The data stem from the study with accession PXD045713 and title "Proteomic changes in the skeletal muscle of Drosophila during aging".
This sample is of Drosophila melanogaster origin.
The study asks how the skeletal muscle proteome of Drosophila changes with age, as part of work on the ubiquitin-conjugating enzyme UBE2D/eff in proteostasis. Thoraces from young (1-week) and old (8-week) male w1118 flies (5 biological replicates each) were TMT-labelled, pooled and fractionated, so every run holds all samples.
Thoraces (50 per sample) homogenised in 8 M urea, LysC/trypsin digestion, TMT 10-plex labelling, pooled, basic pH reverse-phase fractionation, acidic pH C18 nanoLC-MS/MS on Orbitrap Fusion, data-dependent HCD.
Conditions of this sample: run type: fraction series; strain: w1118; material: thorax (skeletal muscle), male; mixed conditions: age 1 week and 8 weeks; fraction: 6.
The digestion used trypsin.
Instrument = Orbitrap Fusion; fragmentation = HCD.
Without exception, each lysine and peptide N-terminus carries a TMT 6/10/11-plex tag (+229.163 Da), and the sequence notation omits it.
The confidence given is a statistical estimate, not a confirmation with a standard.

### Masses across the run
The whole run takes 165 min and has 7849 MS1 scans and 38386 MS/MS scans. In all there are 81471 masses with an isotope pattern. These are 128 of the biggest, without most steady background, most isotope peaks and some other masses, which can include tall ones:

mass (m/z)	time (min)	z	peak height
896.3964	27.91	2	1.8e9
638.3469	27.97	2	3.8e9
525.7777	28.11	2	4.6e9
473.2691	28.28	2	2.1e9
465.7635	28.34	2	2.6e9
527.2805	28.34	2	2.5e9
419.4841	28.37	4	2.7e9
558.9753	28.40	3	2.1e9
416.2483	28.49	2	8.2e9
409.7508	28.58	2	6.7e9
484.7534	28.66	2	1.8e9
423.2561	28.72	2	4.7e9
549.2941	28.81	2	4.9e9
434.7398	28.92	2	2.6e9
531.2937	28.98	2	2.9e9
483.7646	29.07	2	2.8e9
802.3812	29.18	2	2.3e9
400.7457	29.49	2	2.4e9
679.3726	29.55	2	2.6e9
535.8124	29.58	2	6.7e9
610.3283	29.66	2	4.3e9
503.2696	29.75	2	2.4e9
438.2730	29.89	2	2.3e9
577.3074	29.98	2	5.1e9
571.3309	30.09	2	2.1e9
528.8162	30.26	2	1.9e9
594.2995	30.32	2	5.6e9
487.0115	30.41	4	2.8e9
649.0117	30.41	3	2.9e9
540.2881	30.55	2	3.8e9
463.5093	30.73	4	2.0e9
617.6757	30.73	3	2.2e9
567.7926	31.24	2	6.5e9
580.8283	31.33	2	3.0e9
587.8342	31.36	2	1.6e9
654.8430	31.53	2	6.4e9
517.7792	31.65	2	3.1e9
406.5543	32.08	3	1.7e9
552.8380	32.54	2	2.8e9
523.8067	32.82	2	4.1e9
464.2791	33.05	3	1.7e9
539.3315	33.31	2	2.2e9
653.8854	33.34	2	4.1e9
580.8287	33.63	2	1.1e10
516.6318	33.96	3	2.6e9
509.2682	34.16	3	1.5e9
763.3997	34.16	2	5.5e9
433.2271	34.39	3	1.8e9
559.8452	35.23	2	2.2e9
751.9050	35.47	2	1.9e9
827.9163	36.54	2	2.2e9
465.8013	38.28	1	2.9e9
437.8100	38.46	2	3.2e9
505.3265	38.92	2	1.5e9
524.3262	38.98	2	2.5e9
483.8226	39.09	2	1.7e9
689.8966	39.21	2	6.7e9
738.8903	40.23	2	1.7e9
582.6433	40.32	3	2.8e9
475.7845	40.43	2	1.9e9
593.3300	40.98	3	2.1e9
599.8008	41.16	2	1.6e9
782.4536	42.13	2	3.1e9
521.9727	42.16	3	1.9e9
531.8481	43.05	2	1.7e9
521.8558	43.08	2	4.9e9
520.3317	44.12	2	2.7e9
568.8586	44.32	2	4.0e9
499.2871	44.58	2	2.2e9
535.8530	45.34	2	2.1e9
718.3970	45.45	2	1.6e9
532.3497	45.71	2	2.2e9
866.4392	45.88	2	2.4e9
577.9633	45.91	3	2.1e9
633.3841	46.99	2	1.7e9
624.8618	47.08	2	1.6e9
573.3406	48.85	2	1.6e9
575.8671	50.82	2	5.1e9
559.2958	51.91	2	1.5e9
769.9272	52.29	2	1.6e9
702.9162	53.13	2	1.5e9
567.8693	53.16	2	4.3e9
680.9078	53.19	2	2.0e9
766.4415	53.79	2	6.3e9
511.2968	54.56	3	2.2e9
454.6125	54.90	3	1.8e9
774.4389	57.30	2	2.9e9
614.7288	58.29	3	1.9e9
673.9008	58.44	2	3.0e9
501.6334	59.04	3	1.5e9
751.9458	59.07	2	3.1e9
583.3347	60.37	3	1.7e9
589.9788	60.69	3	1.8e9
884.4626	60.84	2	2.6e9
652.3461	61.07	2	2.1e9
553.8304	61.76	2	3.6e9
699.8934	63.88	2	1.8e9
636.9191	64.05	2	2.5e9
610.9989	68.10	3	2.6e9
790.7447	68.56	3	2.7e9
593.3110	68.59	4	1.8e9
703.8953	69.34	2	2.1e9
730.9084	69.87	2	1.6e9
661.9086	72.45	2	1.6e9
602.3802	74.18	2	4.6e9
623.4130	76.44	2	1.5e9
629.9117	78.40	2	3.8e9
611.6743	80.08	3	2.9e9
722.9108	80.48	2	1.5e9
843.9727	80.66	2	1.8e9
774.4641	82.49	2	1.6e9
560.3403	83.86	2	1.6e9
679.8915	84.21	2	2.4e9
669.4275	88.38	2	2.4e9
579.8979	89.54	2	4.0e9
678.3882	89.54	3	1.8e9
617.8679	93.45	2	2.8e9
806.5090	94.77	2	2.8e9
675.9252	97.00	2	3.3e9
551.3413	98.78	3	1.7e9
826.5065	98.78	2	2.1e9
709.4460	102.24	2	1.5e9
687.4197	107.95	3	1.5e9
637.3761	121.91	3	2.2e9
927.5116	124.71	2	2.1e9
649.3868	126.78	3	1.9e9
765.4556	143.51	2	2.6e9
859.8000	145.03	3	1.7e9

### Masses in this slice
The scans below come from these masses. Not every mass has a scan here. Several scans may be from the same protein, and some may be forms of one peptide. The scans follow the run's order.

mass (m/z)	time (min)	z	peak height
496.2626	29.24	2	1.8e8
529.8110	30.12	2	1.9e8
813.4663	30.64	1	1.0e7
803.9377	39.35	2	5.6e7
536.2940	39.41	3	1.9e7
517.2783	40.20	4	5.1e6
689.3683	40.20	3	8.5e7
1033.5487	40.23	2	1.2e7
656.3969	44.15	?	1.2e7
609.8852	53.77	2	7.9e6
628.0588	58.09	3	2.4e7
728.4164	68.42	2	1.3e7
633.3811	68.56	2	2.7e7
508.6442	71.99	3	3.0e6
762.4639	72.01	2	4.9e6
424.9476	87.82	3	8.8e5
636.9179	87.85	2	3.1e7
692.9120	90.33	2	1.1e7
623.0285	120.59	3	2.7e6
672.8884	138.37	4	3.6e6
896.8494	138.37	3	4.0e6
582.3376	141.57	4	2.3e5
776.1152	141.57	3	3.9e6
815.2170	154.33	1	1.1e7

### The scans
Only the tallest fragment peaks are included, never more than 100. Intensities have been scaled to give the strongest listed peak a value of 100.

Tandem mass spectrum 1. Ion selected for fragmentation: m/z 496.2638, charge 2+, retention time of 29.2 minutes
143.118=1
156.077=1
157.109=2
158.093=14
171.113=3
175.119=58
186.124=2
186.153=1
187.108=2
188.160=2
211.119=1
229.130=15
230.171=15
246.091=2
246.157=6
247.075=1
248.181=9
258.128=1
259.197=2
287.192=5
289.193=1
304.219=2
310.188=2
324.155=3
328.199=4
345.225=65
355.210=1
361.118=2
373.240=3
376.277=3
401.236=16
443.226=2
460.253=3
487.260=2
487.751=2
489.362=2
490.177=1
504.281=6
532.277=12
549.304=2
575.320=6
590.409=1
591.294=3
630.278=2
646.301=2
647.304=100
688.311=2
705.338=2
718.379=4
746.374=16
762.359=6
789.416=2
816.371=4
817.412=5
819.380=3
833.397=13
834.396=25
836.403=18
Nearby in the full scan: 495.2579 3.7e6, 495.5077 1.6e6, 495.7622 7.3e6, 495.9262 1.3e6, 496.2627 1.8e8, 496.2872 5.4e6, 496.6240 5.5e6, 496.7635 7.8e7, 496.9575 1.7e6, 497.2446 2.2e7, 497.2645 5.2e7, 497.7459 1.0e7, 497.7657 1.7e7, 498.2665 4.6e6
Best match: GNMDVAR [0.99]
Assigned peaks:
- b4, 647.304
- y3, 345.225
- y1, 175.119
- b2, 401.236
- b5, 746.374
- cleaved tag, 230.171
- y2-NH3, 229.130
- y1-NH3, 158.093
- b3, 532.277
- y2, 246.157
- a3, 504.281
- b6, 817.412
- b1, 287.192
- a5, 718.379
- y3-NH3, 328.199
- y4, 460.253
- a2, 373.240
- int VA, 171.113
- y5, 591.294
- y6, 705.338
- y4-NH3, 443.226
- y6-NH3, 688.311
- b4-NH3, 630.278
- prec-NH3(2+), 487.751
- a1, 259.197
- a6, 789.416
- int NMD, 361.118
- prec-H2O(2+), 487.260
- y1-H2O, 157.109
- int NM, 246.091
- int MD, 247.075
- int VA-CO, 143.118

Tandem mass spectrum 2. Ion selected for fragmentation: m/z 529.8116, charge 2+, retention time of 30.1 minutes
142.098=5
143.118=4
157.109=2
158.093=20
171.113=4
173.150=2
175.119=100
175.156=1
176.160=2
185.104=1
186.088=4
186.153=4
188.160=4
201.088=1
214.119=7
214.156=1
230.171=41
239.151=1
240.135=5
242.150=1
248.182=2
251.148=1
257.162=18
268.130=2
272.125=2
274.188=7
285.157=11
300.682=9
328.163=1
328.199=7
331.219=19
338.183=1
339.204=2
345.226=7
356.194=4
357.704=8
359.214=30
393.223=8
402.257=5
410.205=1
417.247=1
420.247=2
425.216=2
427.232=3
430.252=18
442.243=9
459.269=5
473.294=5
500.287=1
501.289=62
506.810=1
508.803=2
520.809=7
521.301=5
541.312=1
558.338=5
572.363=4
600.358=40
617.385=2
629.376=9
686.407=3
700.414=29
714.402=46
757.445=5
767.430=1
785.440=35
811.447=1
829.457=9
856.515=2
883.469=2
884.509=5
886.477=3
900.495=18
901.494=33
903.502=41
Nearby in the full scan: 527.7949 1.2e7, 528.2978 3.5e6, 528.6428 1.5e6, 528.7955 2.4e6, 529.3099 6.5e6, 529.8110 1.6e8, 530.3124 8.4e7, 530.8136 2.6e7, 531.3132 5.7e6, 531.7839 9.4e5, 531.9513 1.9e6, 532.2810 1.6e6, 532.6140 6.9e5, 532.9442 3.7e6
Best match: EAAVNAVR [0.99]
Assigned peaks:
- y1, 175.119
- b3, 501.289
- b5, 714.402
- cleaved tag, 230.171
- b4, 600.358
- b6, 785.440
- b1, 359.214
- y7, 700.414
- y1-NH3, 158.093
- a1, 331.219
- y2-NH3, 257.162
- b2, 430.252
- int AVN, 285.157
- y4-NH3, 442.243
- y6, 629.376
- prec-H2O(2+), 520.809
- int VN, 214.119
- y3, 345.226
- y3-NH3, 328.199
- y2, 274.188
- y5, 558.338
- y4, 459.269
- a6, 757.445
- b7, 884.509
- a3, 473.294
- prec-NH3(2+), 521.301
- a2, 402.257
- int AV-CO, 143.118
- int NA, 186.088
- int AAVN, 356.194
- int AV, 171.113
- a4, 572.363
- a5, 686.407
- y1-H2O, 157.109
- a7, 856.515
- int AAV, 242.150
- y5-NH3, 541.312
- b6-H2O, 767.430

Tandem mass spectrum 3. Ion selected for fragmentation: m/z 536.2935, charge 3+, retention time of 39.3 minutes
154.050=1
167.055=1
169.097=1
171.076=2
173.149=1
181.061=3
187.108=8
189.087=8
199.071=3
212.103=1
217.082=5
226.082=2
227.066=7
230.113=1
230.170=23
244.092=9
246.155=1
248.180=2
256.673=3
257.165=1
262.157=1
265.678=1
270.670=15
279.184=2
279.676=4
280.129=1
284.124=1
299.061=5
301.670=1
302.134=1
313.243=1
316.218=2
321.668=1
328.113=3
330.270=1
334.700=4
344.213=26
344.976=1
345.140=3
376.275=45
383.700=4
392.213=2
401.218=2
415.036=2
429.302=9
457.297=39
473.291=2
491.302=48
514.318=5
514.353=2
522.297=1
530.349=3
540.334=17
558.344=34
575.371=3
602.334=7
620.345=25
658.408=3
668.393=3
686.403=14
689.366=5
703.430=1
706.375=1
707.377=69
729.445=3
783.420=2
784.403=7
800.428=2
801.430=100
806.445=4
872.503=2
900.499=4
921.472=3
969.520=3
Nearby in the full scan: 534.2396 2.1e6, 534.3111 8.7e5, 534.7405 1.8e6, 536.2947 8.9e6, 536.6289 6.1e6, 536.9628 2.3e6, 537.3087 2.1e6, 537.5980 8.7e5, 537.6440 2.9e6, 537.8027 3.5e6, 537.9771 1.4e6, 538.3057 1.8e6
Best match: NLTQDVSEDK [0.99]
Assigned peaks:
- b5, 801.430
- y4, 707.377
- y2, 491.302
- y1, 376.275
- b2, 457.297
- b3, 558.344
- b1, 344.213
- y3, 620.345
- cleaved tag, 230.170
- b3-H2O, 540.334
- b4, 686.403
- a2, 429.302
- int QD, 244.092
- int SE-CO, 189.087
- int VS, 187.108
- b5-NH3, 784.403
- y3-H2O, 602.334
- y4-H2O, 689.366
- int SE, 217.082
- b6, 900.499
- y5, 806.445
- int SE-H2O, 199.071
- int TQD, 345.140
- y6, 921.472
- b4-H2O, 668.393
- a3, 530.349
- a4, 658.408
- b7-H2O, 969.520
- a1, 316.218
- a6, 872.503
- b5-H2O, 783.420
- y2-H2O, 473.291
- int TQ, 230.113
- int DVS, 302.134
- int TQ-H2O, 212.103
- int VS-H2O, 169.097
- y2(2+), 246.155
- int DVS-H2O, 284.124
- y3-H2O(2+), 301.670

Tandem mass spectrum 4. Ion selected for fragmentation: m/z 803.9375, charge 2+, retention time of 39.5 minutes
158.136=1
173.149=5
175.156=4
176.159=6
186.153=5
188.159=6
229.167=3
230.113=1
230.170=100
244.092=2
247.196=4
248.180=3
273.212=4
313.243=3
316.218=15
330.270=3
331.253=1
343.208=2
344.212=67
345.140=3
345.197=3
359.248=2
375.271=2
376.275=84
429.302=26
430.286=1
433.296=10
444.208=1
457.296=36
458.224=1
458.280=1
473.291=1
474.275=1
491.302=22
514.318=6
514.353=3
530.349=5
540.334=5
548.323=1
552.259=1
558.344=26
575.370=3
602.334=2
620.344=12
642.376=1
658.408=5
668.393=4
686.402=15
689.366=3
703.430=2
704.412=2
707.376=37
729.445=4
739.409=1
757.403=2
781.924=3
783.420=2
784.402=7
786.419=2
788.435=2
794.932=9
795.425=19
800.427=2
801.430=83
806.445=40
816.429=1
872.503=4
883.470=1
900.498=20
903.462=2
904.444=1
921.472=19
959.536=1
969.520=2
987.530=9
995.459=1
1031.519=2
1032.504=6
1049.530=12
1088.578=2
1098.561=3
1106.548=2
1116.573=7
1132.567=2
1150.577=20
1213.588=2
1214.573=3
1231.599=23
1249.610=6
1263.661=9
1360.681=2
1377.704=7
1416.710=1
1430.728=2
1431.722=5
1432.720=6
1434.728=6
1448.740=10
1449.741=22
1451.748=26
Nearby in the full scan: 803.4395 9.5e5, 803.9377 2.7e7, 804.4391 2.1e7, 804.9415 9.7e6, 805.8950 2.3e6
The same neutral mass as scan 3, at another charge and at about the same time. Shared peaks include that scan's b5, b6, y1, y2, y3, y4, y5 and y6.
Best match: NLTQDVSEDK [0.99]
Assigned peaks:
- cleaved tag, 230.170
- y1, 376.275
- b5, 801.430
- b1, 344.212
- y5, 806.445
- y4, 707.376
- b2, 457.296
- b3, 558.344
- a2, 429.302
- b9, 1231.599
- y2, 491.302
- y8, 1150.577
- b6, 900.498
- y6, 921.472
- prec-NH3(2+), 795.425
- b4, 686.402
- a1, 316.218
- y7, 1049.530
- y3, 620.344
- prec-H2O(2+), 794.932
- y9, 1263.661
- b7, 987.530
- b5-NH3, 784.402
- b8, 1116.573
- y7-NH3, 1032.504
- a4, 658.408
- a3, 530.349
- b3-H2O, 540.334
- a6, 872.503
- b4-H2O, 668.393
- b9-NH3, 1214.573
- b8-H2O, 1098.561
- int TQD, 345.140
- y4-H2O, 689.366
- b5-H2O, 783.420
- y8-H2O, 1132.567
- y7-H2O, 1031.519
- a8, 1088.578
- y3-H2O, 602.334
- y5-H2O, 788.435
- int QD, 244.092
- y1-NH3, 359.248
- b7-H2O, 969.520
- b9-H2O, 1213.588
- y6-H2O, 903.462
- int LTQD, 458.224
- a7, 959.536
- b6-NH3, 883.470
- y6-NH3, 904.444
- y2-NH3, 474.275
- int TQ, 230.113
- y2-H2O, 473.291
- int TQDV, 444.208

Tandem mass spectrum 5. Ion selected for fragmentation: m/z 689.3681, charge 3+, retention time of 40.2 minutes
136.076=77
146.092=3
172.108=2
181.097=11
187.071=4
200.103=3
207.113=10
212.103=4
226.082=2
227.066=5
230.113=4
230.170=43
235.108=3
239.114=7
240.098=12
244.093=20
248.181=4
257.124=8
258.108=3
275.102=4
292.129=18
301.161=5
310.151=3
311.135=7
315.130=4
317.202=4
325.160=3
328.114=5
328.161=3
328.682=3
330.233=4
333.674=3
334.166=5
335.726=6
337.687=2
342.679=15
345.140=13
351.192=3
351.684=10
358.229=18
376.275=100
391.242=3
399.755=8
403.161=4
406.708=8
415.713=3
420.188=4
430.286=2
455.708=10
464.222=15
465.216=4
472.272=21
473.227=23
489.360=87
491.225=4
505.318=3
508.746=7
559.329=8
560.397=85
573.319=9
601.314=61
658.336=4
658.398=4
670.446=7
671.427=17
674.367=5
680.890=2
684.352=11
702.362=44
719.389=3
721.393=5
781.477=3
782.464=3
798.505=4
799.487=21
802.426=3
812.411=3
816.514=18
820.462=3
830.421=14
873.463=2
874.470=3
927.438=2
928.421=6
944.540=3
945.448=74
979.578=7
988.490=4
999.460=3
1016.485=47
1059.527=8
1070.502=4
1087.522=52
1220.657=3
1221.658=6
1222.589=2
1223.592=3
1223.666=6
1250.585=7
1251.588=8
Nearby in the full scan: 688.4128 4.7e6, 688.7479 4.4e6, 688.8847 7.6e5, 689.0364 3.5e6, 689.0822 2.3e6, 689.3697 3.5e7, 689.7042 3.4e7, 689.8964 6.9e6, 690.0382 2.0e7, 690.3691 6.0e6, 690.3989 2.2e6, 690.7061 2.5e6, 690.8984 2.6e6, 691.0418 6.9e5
Best match: QNETQDAAYQQALK [0.99]
Assigned peaks:
- y1, 376.275
- y2, 489.360
- y3, 560.397
- imm Y, 136.076
- b6, 945.448
- b3, 601.314
- b8, 1087.522
- b7, 1016.485
- b4, 702.362
- cleaved tag, 230.170
- b2, 472.272
- y5-NH3, 799.487
- int NE, 244.093
- y5, 816.514
- b1, 358.229
- int YQ, 292.129
- y4-NH3, 671.427
- b5, 830.421
- int NET, 345.140
- b4-H2O, 684.352
- int AY-CO, 207.113
- a3, 573.319
- b9 isotope, 1251.588
- a8, 1059.527
- int QQ, 257.124
- y6, 979.578
- y4-H2O, 670.446
- b9, 1250.585
- b6-NH3, 928.421
- a4, 674.367
- int DA, 187.071
- a1, 330.233
- int TQ-H2O, 212.103
- int TQ, 230.113
- a7, 988.490
- int QDA, 315.130
- b8-NH3, 1070.502
- int AYQQ, 491.225
- int YQQ, 420.188
- int AY, 235.108
- b5-H2O, 812.411
- a5, 802.426
- a9 isotope, 1223.592
- int QA, 200.103
- int QQA, 328.161
- b7-NH3, 999.460
- int DAA, 258.108
- int QA-CO, 172.108
- b6-H2O, 927.438
- int NE-H2O, 226.082
- a9, 1222.589
Probable second peptide in the scan: SLEVSEEK/2 at m/z 689.89, with b2 430.286, y2 505.318, b3 559.329, b4 658.398, y4 721.393, y5 820.462, b6 874.470

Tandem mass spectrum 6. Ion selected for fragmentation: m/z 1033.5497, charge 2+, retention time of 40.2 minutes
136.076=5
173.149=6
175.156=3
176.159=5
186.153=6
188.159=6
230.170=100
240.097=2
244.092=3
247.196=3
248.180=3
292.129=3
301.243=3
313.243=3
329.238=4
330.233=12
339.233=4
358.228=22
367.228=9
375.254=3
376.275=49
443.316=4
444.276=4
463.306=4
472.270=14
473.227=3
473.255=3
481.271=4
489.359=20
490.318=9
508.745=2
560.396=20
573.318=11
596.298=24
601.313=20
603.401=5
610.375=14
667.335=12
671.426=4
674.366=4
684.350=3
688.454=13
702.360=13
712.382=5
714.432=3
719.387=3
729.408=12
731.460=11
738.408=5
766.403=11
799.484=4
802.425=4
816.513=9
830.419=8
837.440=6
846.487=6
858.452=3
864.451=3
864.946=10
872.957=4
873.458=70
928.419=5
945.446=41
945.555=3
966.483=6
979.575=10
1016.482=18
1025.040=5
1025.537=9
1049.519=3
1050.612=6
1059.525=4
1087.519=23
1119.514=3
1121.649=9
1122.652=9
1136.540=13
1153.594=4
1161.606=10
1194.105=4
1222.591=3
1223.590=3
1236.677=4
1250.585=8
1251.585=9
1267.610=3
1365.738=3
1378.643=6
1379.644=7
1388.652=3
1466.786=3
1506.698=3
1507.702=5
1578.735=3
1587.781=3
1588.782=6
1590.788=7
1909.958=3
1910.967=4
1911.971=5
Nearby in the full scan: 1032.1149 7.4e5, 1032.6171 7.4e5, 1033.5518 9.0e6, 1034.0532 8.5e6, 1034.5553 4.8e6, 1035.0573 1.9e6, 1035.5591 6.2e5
Same neutral mass as scan 5, at another charge and at about the same time. The peaks in common include that scan's b7, b8, b9, y1, y2, y3, y5 and y6.
Best match: QNETQDAAYQQALK [0.99]
Assigned peaks:
- cleaved tag, 230.170
- y1, 376.275
- b6, 945.446
- b8, 1087.519
- b1, 358.228
- y2, 489.359
- b3, 601.313
- y3, 560.396
- b7, 1016.482
- b2, 472.270
- b4, 702.360
- y4, 688.454
- a1, 330.233
- a3, 573.318
- y6, 979.575
- y8 isotope, 1122.652
- prec-NH3(2+) isotope, 1025.537
- y5, 816.513
- y8, 1121.649
- b9 isotope, 1251.585
- b9, 1250.585
- b5, 830.419
- b10 isotope, 1379.644
- y7, 1050.612
- b10, 1378.643
- prec-NH3(2+), 1025.040
- b6-NH3, 928.419
- b11 isotope, 1507.702
- imm Y, 136.076
- y5-NH3, 799.484
- a5, 802.425
- y4-NH3, 671.426
- a2, 444.276
- a8, 1059.525
- a4, 674.366
- y9, 1236.677
- int NE, 244.092
- b11, 1506.698
- int YQ, 292.129
- a9 isotope, 1223.590
- a9, 1222.591
- b4-H2O, 684.350

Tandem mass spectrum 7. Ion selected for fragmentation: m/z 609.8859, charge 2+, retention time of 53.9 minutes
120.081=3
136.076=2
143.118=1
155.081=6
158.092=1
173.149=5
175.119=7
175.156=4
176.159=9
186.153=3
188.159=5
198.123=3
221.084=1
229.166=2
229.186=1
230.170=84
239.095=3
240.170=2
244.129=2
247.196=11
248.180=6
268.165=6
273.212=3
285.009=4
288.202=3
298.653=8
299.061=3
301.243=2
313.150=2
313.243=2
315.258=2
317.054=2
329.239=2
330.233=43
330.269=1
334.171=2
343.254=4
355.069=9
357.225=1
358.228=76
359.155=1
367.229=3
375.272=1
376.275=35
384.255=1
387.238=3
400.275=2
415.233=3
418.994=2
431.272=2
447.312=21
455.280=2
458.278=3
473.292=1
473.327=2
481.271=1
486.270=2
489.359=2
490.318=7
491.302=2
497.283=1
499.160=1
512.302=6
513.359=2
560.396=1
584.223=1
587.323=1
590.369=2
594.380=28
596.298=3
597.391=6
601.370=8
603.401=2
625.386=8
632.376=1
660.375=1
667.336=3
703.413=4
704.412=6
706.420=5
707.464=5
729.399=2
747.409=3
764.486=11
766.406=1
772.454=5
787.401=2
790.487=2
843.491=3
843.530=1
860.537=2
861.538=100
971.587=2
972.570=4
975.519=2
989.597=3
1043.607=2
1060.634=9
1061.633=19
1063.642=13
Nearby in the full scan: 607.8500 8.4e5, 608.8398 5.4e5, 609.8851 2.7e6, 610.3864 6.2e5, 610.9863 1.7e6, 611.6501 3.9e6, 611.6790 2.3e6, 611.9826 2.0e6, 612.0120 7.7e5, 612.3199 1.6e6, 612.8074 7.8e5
Best match: QPGIFAK [0.99]
Assigned peaks:
- y6, 861.538
- cleaved tag, 230.170
- b1, 358.228
- a1, 330.233
- y1, 376.275
- y3, 594.380
- y2, 447.312
- y5, 764.486
- prec-NH3(2+), 601.370
- b4, 625.386
- int PG, 155.081
- b3, 512.302
- a4, 597.391
- int PGI, 268.165
- y4, 707.464
- b5, 772.454
- int PGIF, 415.233
- imm F, 120.081
- b6, 843.491
- b2, 455.280
- y6(2+), 431.272
- int PGIFA, 486.270

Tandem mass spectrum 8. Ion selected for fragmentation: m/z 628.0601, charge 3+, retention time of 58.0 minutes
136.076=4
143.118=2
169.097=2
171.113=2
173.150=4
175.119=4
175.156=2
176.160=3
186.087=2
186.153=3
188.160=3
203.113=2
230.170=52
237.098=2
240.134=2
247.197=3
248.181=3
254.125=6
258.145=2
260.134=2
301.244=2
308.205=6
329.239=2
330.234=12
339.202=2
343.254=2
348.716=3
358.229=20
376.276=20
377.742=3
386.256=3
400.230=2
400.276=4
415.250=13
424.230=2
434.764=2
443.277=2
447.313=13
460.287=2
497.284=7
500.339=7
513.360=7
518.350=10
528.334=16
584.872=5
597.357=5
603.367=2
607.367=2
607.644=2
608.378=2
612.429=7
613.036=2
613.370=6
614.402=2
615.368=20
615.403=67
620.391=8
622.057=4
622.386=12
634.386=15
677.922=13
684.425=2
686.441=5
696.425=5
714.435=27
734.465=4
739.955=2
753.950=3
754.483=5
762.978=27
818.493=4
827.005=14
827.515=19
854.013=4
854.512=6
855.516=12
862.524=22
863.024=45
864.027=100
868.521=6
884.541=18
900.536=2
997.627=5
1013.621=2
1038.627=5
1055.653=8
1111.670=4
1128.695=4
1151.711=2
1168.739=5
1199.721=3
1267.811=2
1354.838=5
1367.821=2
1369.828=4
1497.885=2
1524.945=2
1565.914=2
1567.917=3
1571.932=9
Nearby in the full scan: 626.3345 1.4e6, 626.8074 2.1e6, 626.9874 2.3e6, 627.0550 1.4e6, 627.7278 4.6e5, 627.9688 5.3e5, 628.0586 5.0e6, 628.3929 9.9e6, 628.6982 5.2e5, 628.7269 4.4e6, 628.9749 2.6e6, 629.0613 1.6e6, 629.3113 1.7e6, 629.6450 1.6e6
Best match: QGISVIGLNRPAAK [0.99]
Assigned peaks:
- y4, 615.403
- cleaved tag, 230.170
- y13(2+), 762.978
- b5, 714.435
- b4, 615.368
- b1, 358.229
- y1, 376.276
- b6, 827.515
- b7, 884.541
- b3, 528.334
- b10(2+), 634.386
- y11(2+), 677.922
- y2, 447.313
- b2, 415.250
- a1, 330.234
- prec-NH3(3+), 622.386
- y3, 518.350
- y8, 1055.653
- a3, 500.339
- y6-NH3, 868.521
- y4(2+), 308.205
- a5, 686.441
- y8-NH3, 1038.627
- b4-H2O, 597.357
- y11, 1354.838
- y9(2+), 584.872
- y9, 1168.739
- b8, 997.627
- b5-H2O, 696.425
- y5-NH3, 754.483
- y12(2+), 734.465
- b9, 1111.670
- prec-H2O(3+), 622.057
- y5-NH3(2+), 377.742
- y5(2+), 386.256
- b13(2+), 753.950
- y6(2+), 443.277
- int GI, 171.113
- int GI-CO, 143.118
- y9-NH3, 1151.711
- y6-NH3(2+), 434.764
- y13, 1524.945
- int PAA, 240.134
- y10, 1267.811
- int GIS, 258.145
- int PA, 169.097

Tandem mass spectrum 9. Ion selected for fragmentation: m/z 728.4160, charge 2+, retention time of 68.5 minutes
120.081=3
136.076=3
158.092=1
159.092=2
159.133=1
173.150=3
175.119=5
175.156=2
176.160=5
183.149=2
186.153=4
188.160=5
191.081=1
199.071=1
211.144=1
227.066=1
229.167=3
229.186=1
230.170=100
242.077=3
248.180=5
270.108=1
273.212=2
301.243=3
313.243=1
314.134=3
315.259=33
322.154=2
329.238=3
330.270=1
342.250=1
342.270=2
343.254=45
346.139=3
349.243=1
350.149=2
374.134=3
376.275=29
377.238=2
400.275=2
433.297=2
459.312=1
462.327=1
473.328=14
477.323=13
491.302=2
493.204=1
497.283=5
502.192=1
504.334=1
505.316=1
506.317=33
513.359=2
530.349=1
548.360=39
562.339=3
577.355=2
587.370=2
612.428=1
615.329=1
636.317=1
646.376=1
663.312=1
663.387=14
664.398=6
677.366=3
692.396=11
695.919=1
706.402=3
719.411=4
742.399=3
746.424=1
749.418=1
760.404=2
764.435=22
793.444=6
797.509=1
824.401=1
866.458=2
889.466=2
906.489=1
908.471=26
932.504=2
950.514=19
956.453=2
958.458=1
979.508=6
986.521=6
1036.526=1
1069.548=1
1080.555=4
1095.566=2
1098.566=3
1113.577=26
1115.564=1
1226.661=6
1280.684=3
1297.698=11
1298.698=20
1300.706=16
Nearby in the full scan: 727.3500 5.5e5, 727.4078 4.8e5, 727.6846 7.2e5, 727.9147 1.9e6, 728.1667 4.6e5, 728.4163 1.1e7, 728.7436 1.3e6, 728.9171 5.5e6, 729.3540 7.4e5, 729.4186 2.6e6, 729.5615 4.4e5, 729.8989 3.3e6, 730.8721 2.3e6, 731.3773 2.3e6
Best match: IYWTDATK [0.99]
Assigned peaks:
- cleaved tag, 230.170
- b1, 343.254
- y3, 548.360
- b2, 506.317
- a1, 315.259
- y1, 376.275
- b5, 908.471
- y7, 1113.577
- y5, 764.435
- y6, 950.514
- y4, 663.387
- y2, 477.323
- b3, 692.396
- b6, 979.508
- b4, 793.444
- a3, 664.398
- prec-H2O(2+), 719.411
- b7, 1080.555
- imm Y, 136.076
- y7-H2O, 1095.566
- imm W, 159.092
- int YW-CO, 322.154
- int YW, 350.149
- y6-H2O, 932.504
- y3-H2O, 530.349
- y5-H2O, 746.424
- y2-H2O, 459.312

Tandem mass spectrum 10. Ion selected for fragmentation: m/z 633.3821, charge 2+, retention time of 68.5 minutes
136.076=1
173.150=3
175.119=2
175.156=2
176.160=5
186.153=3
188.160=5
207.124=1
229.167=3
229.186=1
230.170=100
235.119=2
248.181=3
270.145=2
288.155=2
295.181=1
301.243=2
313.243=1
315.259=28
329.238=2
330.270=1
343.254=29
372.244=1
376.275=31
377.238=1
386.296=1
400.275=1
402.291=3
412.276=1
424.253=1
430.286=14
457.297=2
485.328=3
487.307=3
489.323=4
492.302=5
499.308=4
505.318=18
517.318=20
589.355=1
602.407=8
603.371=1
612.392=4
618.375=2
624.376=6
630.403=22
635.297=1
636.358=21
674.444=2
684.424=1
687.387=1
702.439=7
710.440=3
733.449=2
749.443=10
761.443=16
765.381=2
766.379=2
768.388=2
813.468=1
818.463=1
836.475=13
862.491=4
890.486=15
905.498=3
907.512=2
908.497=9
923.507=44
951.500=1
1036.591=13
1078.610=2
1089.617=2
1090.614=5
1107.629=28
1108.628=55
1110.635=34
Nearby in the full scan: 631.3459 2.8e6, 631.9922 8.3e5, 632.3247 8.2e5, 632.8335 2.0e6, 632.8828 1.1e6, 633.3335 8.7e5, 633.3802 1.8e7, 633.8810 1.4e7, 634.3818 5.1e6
Best match: ISSLMEK [0.99]
Assigned peaks:
- cleaved tag, 230.170
- y6, 923.507
- y1, 376.275
- b1, 343.254
- a1, 315.259
- b4, 630.403
- y3, 636.358
- b3, 517.318
- y2, 505.318
- b5, 761.443
- b6, 890.486
- b2, 430.286
- y5, 836.475
- y4, 749.443
- a4, 602.407
- prec-H2O(2+), 624.376
- a3, 489.323
- b3-H2O, 499.308
- b4-H2O, 612.392
- a6, 862.491
- a2, 402.291
- y6-H2O, 905.498
- y2-H2O, 487.307
- int SSL-H2O, 270.145
- a5, 733.449
- int SSL, 288.155
- b2-H2O, 412.276
- y5-H2O, 818.463

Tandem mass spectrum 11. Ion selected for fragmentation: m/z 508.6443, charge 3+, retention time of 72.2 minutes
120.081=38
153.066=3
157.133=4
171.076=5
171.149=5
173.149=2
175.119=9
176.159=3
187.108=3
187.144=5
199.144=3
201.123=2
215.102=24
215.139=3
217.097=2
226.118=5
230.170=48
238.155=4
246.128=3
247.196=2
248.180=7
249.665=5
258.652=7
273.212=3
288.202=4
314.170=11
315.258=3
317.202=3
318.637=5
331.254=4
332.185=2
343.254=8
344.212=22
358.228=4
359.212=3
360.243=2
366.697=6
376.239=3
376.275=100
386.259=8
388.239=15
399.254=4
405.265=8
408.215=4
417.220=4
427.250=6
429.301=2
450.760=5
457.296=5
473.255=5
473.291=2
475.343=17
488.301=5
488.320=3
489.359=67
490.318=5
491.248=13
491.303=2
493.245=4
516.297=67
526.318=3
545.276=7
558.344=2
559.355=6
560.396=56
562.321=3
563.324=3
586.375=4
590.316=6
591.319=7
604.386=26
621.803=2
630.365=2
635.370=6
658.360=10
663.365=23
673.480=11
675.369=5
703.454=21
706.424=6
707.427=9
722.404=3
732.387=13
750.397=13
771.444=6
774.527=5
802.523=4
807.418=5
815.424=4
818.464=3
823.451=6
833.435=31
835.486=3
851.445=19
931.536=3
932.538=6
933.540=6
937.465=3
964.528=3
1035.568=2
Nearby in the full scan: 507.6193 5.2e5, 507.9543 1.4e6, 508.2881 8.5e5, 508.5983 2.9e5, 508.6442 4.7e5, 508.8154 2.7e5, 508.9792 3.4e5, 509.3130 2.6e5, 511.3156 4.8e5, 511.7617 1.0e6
Best match: SAQFSTLAIK [0.99]
Assigned peaks:
- y1, 376.275
- y2, 489.359
- b3, 516.297
- y3, 560.396
- cleaved tag, 230.170
- imm F, 120.081
- b6-H2O, 833.435
- b4, 663.365
- b6, 851.445
- b2, 388.239
- b5-H2O, 732.387
- b5, 750.397
- y4, 673.480
- a6, 823.451
- a4, 635.370
- a3, 488.301
- int TL-CO, 187.144
- y5, 774.527
- b1, 317.202
- b7, 964.528
- a5, 722.404
- int TL, 215.139
- a2, 360.243
- b8, 1035.568
Probable second peptide in the scan: NM[Oxidation]VPQFATVIR/3 at m/z 507.62, with y1 175.119, y2 288.202, y4 488.320, b2 491.248, y5 559.355, b3 590.316, y6 706.424, b5 815.424, y8 931.536

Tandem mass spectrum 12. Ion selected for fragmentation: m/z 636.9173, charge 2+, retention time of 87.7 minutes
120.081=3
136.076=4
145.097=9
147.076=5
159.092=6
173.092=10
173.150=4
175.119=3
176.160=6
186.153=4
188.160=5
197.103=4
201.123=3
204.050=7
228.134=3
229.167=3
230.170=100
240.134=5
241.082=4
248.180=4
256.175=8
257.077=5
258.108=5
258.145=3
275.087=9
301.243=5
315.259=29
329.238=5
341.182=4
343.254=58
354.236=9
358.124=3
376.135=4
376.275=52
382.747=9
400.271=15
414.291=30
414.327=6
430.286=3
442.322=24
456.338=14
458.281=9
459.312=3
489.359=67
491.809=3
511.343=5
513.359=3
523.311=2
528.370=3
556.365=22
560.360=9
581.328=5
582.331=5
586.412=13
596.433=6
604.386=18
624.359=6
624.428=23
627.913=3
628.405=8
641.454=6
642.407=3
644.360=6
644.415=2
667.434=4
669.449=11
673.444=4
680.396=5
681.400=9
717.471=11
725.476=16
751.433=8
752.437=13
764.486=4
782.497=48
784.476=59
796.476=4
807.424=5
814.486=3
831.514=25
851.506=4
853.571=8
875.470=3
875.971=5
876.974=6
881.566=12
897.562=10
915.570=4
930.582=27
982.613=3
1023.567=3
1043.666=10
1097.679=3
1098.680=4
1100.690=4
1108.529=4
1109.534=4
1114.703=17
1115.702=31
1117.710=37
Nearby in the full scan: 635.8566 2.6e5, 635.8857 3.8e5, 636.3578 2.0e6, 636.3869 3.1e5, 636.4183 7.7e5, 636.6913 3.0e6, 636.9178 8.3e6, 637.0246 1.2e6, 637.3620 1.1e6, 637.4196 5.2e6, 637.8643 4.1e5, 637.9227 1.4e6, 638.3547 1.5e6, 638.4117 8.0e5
Best match: LVNLDIK [0.99]
Assigned peaks:
- cleaved tag, 230.170
- y2, 489.359
- b5, 784.476
- b1, 343.254
- y1, 376.275
- a1, 315.259
- y6, 930.582
- y5, 831.514
- b2, 442.322
- b3, 556.365
- y3, 604.386
- b4, 669.449
- y4, 717.471
- b6, 897.562
- prec-NH3(2+), 628.405
- a4, 641.454
- a2, 414.327
- a3, 528.370
- y5-NH3, 814.486
- prec-H2O(2+), 627.913

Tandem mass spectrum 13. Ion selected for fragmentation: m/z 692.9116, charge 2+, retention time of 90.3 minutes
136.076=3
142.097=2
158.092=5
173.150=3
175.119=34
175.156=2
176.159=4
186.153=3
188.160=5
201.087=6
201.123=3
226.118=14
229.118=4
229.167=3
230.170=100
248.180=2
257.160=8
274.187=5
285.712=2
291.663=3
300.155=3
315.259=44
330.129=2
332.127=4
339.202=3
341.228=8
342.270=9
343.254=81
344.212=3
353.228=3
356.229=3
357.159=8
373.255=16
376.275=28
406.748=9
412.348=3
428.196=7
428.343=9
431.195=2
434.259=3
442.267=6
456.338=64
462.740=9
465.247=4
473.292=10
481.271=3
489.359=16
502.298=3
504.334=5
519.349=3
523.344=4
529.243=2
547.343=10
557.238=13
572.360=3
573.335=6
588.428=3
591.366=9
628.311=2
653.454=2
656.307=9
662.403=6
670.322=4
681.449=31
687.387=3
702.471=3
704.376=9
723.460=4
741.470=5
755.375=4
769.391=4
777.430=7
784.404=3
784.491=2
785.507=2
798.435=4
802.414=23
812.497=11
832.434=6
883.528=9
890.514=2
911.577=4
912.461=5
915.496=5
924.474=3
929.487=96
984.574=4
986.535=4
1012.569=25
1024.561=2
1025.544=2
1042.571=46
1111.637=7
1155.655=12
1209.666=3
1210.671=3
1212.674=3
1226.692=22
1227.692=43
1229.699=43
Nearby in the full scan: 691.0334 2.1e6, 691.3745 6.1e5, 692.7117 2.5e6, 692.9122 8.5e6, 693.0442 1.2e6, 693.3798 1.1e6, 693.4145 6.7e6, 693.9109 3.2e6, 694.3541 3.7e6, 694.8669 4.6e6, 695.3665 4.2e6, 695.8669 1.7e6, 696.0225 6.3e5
Best match: ILPQMAEVVR [0.99]
Assigned peaks:
- cleaved tag, 230.170
- y8, 929.487
- b1, 343.254
- b2, 456.338
- y9, 1042.571
- a1, 315.259
- y1, 175.119
- b4, 681.449
- b7, 1012.569
- y3, 373.255
- int PQ, 226.118
- int PQMAE, 557.238
- b5, 812.497
- a2, 428.343
- int PQMAEV, 656.307
- b6, 883.528
- y6, 704.376
- int PQM, 357.159
- y2-NH3, 257.160
- int PQMA, 428.196
- b8, 1111.637
- int AE, 201.087
- y7, 832.434
- y5, 573.335
- y1-NH3, 158.092
- y8-NH3, 912.461
- y2, 274.187
- a7, 984.574
- int MAE, 332.127
- y8(2+), 465.247
- int EV, 229.118
- y3-NH3, 356.229
- int AEV, 300.155
- y4, 502.298
- int EV-CO, 201.123
- int LPQ, 339.202
- a4, 653.454
- a5, 784.491
- int MAEV, 431.195
- y9-H2O, 1024.561
- y9-NH3, 1025.544

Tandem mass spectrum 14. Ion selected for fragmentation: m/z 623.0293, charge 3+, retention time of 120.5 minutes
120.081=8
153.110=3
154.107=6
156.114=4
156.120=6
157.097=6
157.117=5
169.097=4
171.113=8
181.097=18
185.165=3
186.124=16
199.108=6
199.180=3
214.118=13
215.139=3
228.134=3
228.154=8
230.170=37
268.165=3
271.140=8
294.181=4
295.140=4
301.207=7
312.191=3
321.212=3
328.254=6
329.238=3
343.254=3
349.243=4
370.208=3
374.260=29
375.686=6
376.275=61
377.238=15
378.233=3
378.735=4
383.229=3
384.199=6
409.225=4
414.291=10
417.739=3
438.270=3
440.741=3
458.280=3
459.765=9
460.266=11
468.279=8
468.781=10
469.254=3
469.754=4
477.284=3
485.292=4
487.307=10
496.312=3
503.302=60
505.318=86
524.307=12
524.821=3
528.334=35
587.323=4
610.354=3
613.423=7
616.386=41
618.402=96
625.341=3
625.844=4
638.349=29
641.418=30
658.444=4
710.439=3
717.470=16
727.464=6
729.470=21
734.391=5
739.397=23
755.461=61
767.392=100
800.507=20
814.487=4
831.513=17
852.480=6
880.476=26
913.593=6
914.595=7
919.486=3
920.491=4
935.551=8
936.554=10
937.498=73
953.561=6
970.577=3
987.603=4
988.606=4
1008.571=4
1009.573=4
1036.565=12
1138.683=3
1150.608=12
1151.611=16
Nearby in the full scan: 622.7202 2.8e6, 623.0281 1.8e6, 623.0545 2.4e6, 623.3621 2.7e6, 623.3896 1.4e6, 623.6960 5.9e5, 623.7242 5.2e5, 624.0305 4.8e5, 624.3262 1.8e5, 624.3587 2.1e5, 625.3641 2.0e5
Best match: FFNEIGVNVLEK [0.99]
Assigned peaks:
- b4, 767.392
- y3, 618.402
- y2, 505.318
- b6, 937.498
- y1, 376.275
- cleaved tag, 230.170
- b3, 638.349
- b5, 880.476
- a4, 739.397
- y5, 831.513
- y4, 717.470
- b8 isotope, 1151.611
- int VN-CO, 186.124
- b1, 377.238
- int VN, 214.118
- b2, 524.307
- b8, 1150.608
- b7, 1036.565
- y2-H2O, 487.307
- imm F, 120.081
- int IG, 171.113
- int GVN, 271.140
- int GV, 157.097
- a5, 852.480
- a1, 349.243
- a7 isotope, 1009.573
- y7 isotope, 988.606
- a7, 1008.571
- y5-NH3, 814.487
- y7, 987.603
- a3, 610.354
- b6-H2O, 919.486
- int GVNV, 370.208
- a2, 496.312
- y7-NH3, 970.577

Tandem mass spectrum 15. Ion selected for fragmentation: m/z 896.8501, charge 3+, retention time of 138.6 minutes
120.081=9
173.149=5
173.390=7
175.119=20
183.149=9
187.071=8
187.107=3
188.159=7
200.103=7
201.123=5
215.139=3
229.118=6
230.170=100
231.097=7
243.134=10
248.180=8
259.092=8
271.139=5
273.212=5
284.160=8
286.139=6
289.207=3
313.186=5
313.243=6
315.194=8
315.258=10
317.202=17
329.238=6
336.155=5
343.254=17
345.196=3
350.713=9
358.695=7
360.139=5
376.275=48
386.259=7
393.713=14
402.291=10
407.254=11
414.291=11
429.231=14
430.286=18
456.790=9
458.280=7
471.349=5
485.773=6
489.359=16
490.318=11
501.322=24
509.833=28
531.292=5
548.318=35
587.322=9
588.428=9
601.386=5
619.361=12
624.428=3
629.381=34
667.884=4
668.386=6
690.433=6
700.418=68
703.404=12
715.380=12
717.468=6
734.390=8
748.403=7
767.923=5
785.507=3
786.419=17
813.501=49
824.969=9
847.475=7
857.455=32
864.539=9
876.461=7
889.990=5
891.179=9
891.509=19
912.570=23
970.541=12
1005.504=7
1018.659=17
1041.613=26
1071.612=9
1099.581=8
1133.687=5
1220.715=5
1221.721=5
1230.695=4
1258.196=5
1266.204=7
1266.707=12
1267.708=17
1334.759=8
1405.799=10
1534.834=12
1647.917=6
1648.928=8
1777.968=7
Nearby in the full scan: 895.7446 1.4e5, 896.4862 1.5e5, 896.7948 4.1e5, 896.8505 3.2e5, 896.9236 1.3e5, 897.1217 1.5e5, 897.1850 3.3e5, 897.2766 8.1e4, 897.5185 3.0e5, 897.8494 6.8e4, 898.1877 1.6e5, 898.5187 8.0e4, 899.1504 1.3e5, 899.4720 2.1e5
Best match: SIAQALVELEANSDLKPYLR [0.99]
Assigned peaks:
- cleaved tag, 230.170
- b5, 700.418
- b6, 813.501
- y4, 548.318
- b4, 629.381
- y6(2+), 509.833
- b8, 1041.613
- b3, 501.322
- b7, 912.570
- y1, 175.119
- prec-NH3(3+) isotope, 891.509
- b2, 430.286
- b1, 317.202
- y6, 1018.659
- b10-NH3 isotope, 1267.708
- b10-NH3, 1266.707
- y11, 1534.834
- y10(2+), 703.404
- y10, 1405.799
- a2, 402.291
- prec-NH3(3+), 891.179
- y9, 1334.759
- y12 isotope, 1648.928
- y9(2+) isotope, 668.386
- y12, 1647.917
- y8 isotope, 1221.721
- a4, 601.386
- int IAQ, 313.186
- y8, 1220.715
- y7, 1133.687
- y4-NH3, 531.292
- int AQA, 271.139
- y11(2+), 767.923
- y9(2+), 667.884
- a1, 289.207
- a6, 785.507
Probable second peptide in the scan: DELQAALEEAEAALEQEENK/3 at m/z 896.80, with y1 376.275, y2 490.318, b3 587.322, y3 619.361, b4 715.380, y4 748.403, b5 786.419, b6 857.455, y5 876.461, b7 970.541, y6 1005.504, b8 1099.581

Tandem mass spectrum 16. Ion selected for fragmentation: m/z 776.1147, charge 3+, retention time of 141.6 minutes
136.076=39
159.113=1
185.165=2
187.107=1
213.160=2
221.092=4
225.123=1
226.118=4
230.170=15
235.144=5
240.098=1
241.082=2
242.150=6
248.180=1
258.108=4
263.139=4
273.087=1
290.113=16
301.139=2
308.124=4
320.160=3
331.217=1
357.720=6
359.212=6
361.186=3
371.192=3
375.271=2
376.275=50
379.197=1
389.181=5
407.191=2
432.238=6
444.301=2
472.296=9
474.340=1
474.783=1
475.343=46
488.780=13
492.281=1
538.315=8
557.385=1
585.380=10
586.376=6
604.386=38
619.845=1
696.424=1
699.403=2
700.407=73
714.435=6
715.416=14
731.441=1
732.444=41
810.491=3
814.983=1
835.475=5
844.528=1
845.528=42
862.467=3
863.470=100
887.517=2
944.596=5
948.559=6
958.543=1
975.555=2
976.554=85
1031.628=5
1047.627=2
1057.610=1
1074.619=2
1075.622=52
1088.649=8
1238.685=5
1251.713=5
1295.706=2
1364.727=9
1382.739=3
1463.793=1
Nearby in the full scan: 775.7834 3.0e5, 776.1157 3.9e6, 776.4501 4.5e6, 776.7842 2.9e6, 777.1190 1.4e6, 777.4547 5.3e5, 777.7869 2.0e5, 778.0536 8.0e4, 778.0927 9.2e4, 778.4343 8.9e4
Best match: ELIDYIVYGSVIQEVK [0.99]
Assigned peaks:
- b5, 863.470
- b6, 976.554
- b4, 700.407
- b7, 1075.622
- y1, 376.275
- y2, 475.343
- y5, 845.528
- y4, 732.444
- imm Y, 136.076
- y3, 604.386
- int YGS-H2O, 290.113
- cleaved tag, 230.170
- y4-NH3, 715.416
- b3, 585.380
- b2, 472.296
- b10-H2O, 1364.727
- y8, 1088.649
- y4-H2O(2+), 357.720
- a6, 948.559
- y4-H2O, 714.435
- b1, 359.212
- y3-H2O, 586.376
- int IQ, 242.150
- a5, 835.475
- y7, 1031.628
- b8, 1238.685
- y6, 944.596
- y9, 1251.713
- int VY-CO, 235.144
- int YG, 221.092
- int VY, 263.139
- int QE, 258.108
- int YGS, 308.124
- int IQE, 371.192
- int VYG, 320.160
- b10, 1382.739
- b9, 1295.706
- y15-H2O(2+), 975.555
- int IV-CO, 185.165
- a7, 1047.627
- int VYGS, 407.191
- a2, 444.301
- int IV, 213.160
- b6-H2O, 958.543
- int SV, 187.107
- int QE-H2O, 240.098
- int SV-CO, 159.113
- b7-H2O, 1057.610
- a3, 557.385
- b11-H2O, 1463.793
- a1, 331.217

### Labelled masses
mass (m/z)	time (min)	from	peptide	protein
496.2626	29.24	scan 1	GNMDVAR	Chmp1
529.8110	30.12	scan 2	EAAVNAVR	Syp
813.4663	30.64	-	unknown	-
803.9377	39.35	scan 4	NLTQDVSEDK	Syp
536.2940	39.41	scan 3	NLTQDVSEDK	Syp
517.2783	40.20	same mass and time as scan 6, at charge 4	QNETQDAAYQQALK	SD19268p (A1Z934)
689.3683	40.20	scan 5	QNETQDAAYQQALK	SD19268p (A1Z934)
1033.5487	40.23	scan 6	QNETQDAAYQQALK	SD19268p (A1Z934)
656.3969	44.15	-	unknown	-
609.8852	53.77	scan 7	QPGIFAK	AT04450p (Q8T4C5)
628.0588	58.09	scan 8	QGISVIGLNRPAAK	SD19268p (A1Z934)
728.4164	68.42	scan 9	IYWTDATK	mgl
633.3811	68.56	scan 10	ISSLMEK	Chmp1
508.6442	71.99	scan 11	SAQFSTLAIK	sxc
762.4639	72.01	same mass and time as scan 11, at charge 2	SAQFSTLAIK	sxc
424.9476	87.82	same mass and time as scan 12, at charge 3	LVNLDIK	AT04450p (Q8T4C5)
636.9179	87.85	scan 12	LVNLDIK	AT04450p (Q8T4C5)
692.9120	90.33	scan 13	ILPQMAEVVR	AT04450p (Q8T4C5)
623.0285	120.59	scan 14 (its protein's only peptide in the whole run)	FFNEIGVNVLEK	RE07536p (Q5U162) (rests on one peptide)
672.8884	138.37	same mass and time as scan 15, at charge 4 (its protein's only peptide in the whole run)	SIAQALVELEANSDLKPYLR	RpS7 (rests on one peptide)
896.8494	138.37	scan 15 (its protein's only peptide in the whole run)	SIAQALVELEANSDLKPYLR	RpS7 (rests on one peptide)
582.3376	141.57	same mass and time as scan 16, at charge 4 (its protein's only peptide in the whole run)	ELIDYIVYGSVIQEVK	Mtpbeta (rests on one peptide)
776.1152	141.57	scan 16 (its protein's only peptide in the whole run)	ELIDYIVYGSVIQEVK	Mtpbeta (rests on one peptide)
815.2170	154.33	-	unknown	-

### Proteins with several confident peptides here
- Scans 1 and 10: 2 peptides of Charged multivesicular body protein 1, isoform A (Chmp1, Q95SH2). These scans cover residues 45-51 and 113-119 of its 203 residues.
- Scans 2, 3 and 4: 2 peptides of Syncrip, isoform J (Syp, A0A0B4KHT5). These scans cover residues 258-265 and 388-397 of its 761 residues.
- Scans 5, 6 and 8: 2 peptides of SD19268p (Dmel\CG8778, A1Z934). These scans cover residues 47-60 and 220-233 of its 299 residues.
- Scans 7, 12 and 13: 3 peptides of AT04450p (CG11891, Q8T4C5). These scans cover residues 36-42, 107-116 and 184-190 of its 420 residues.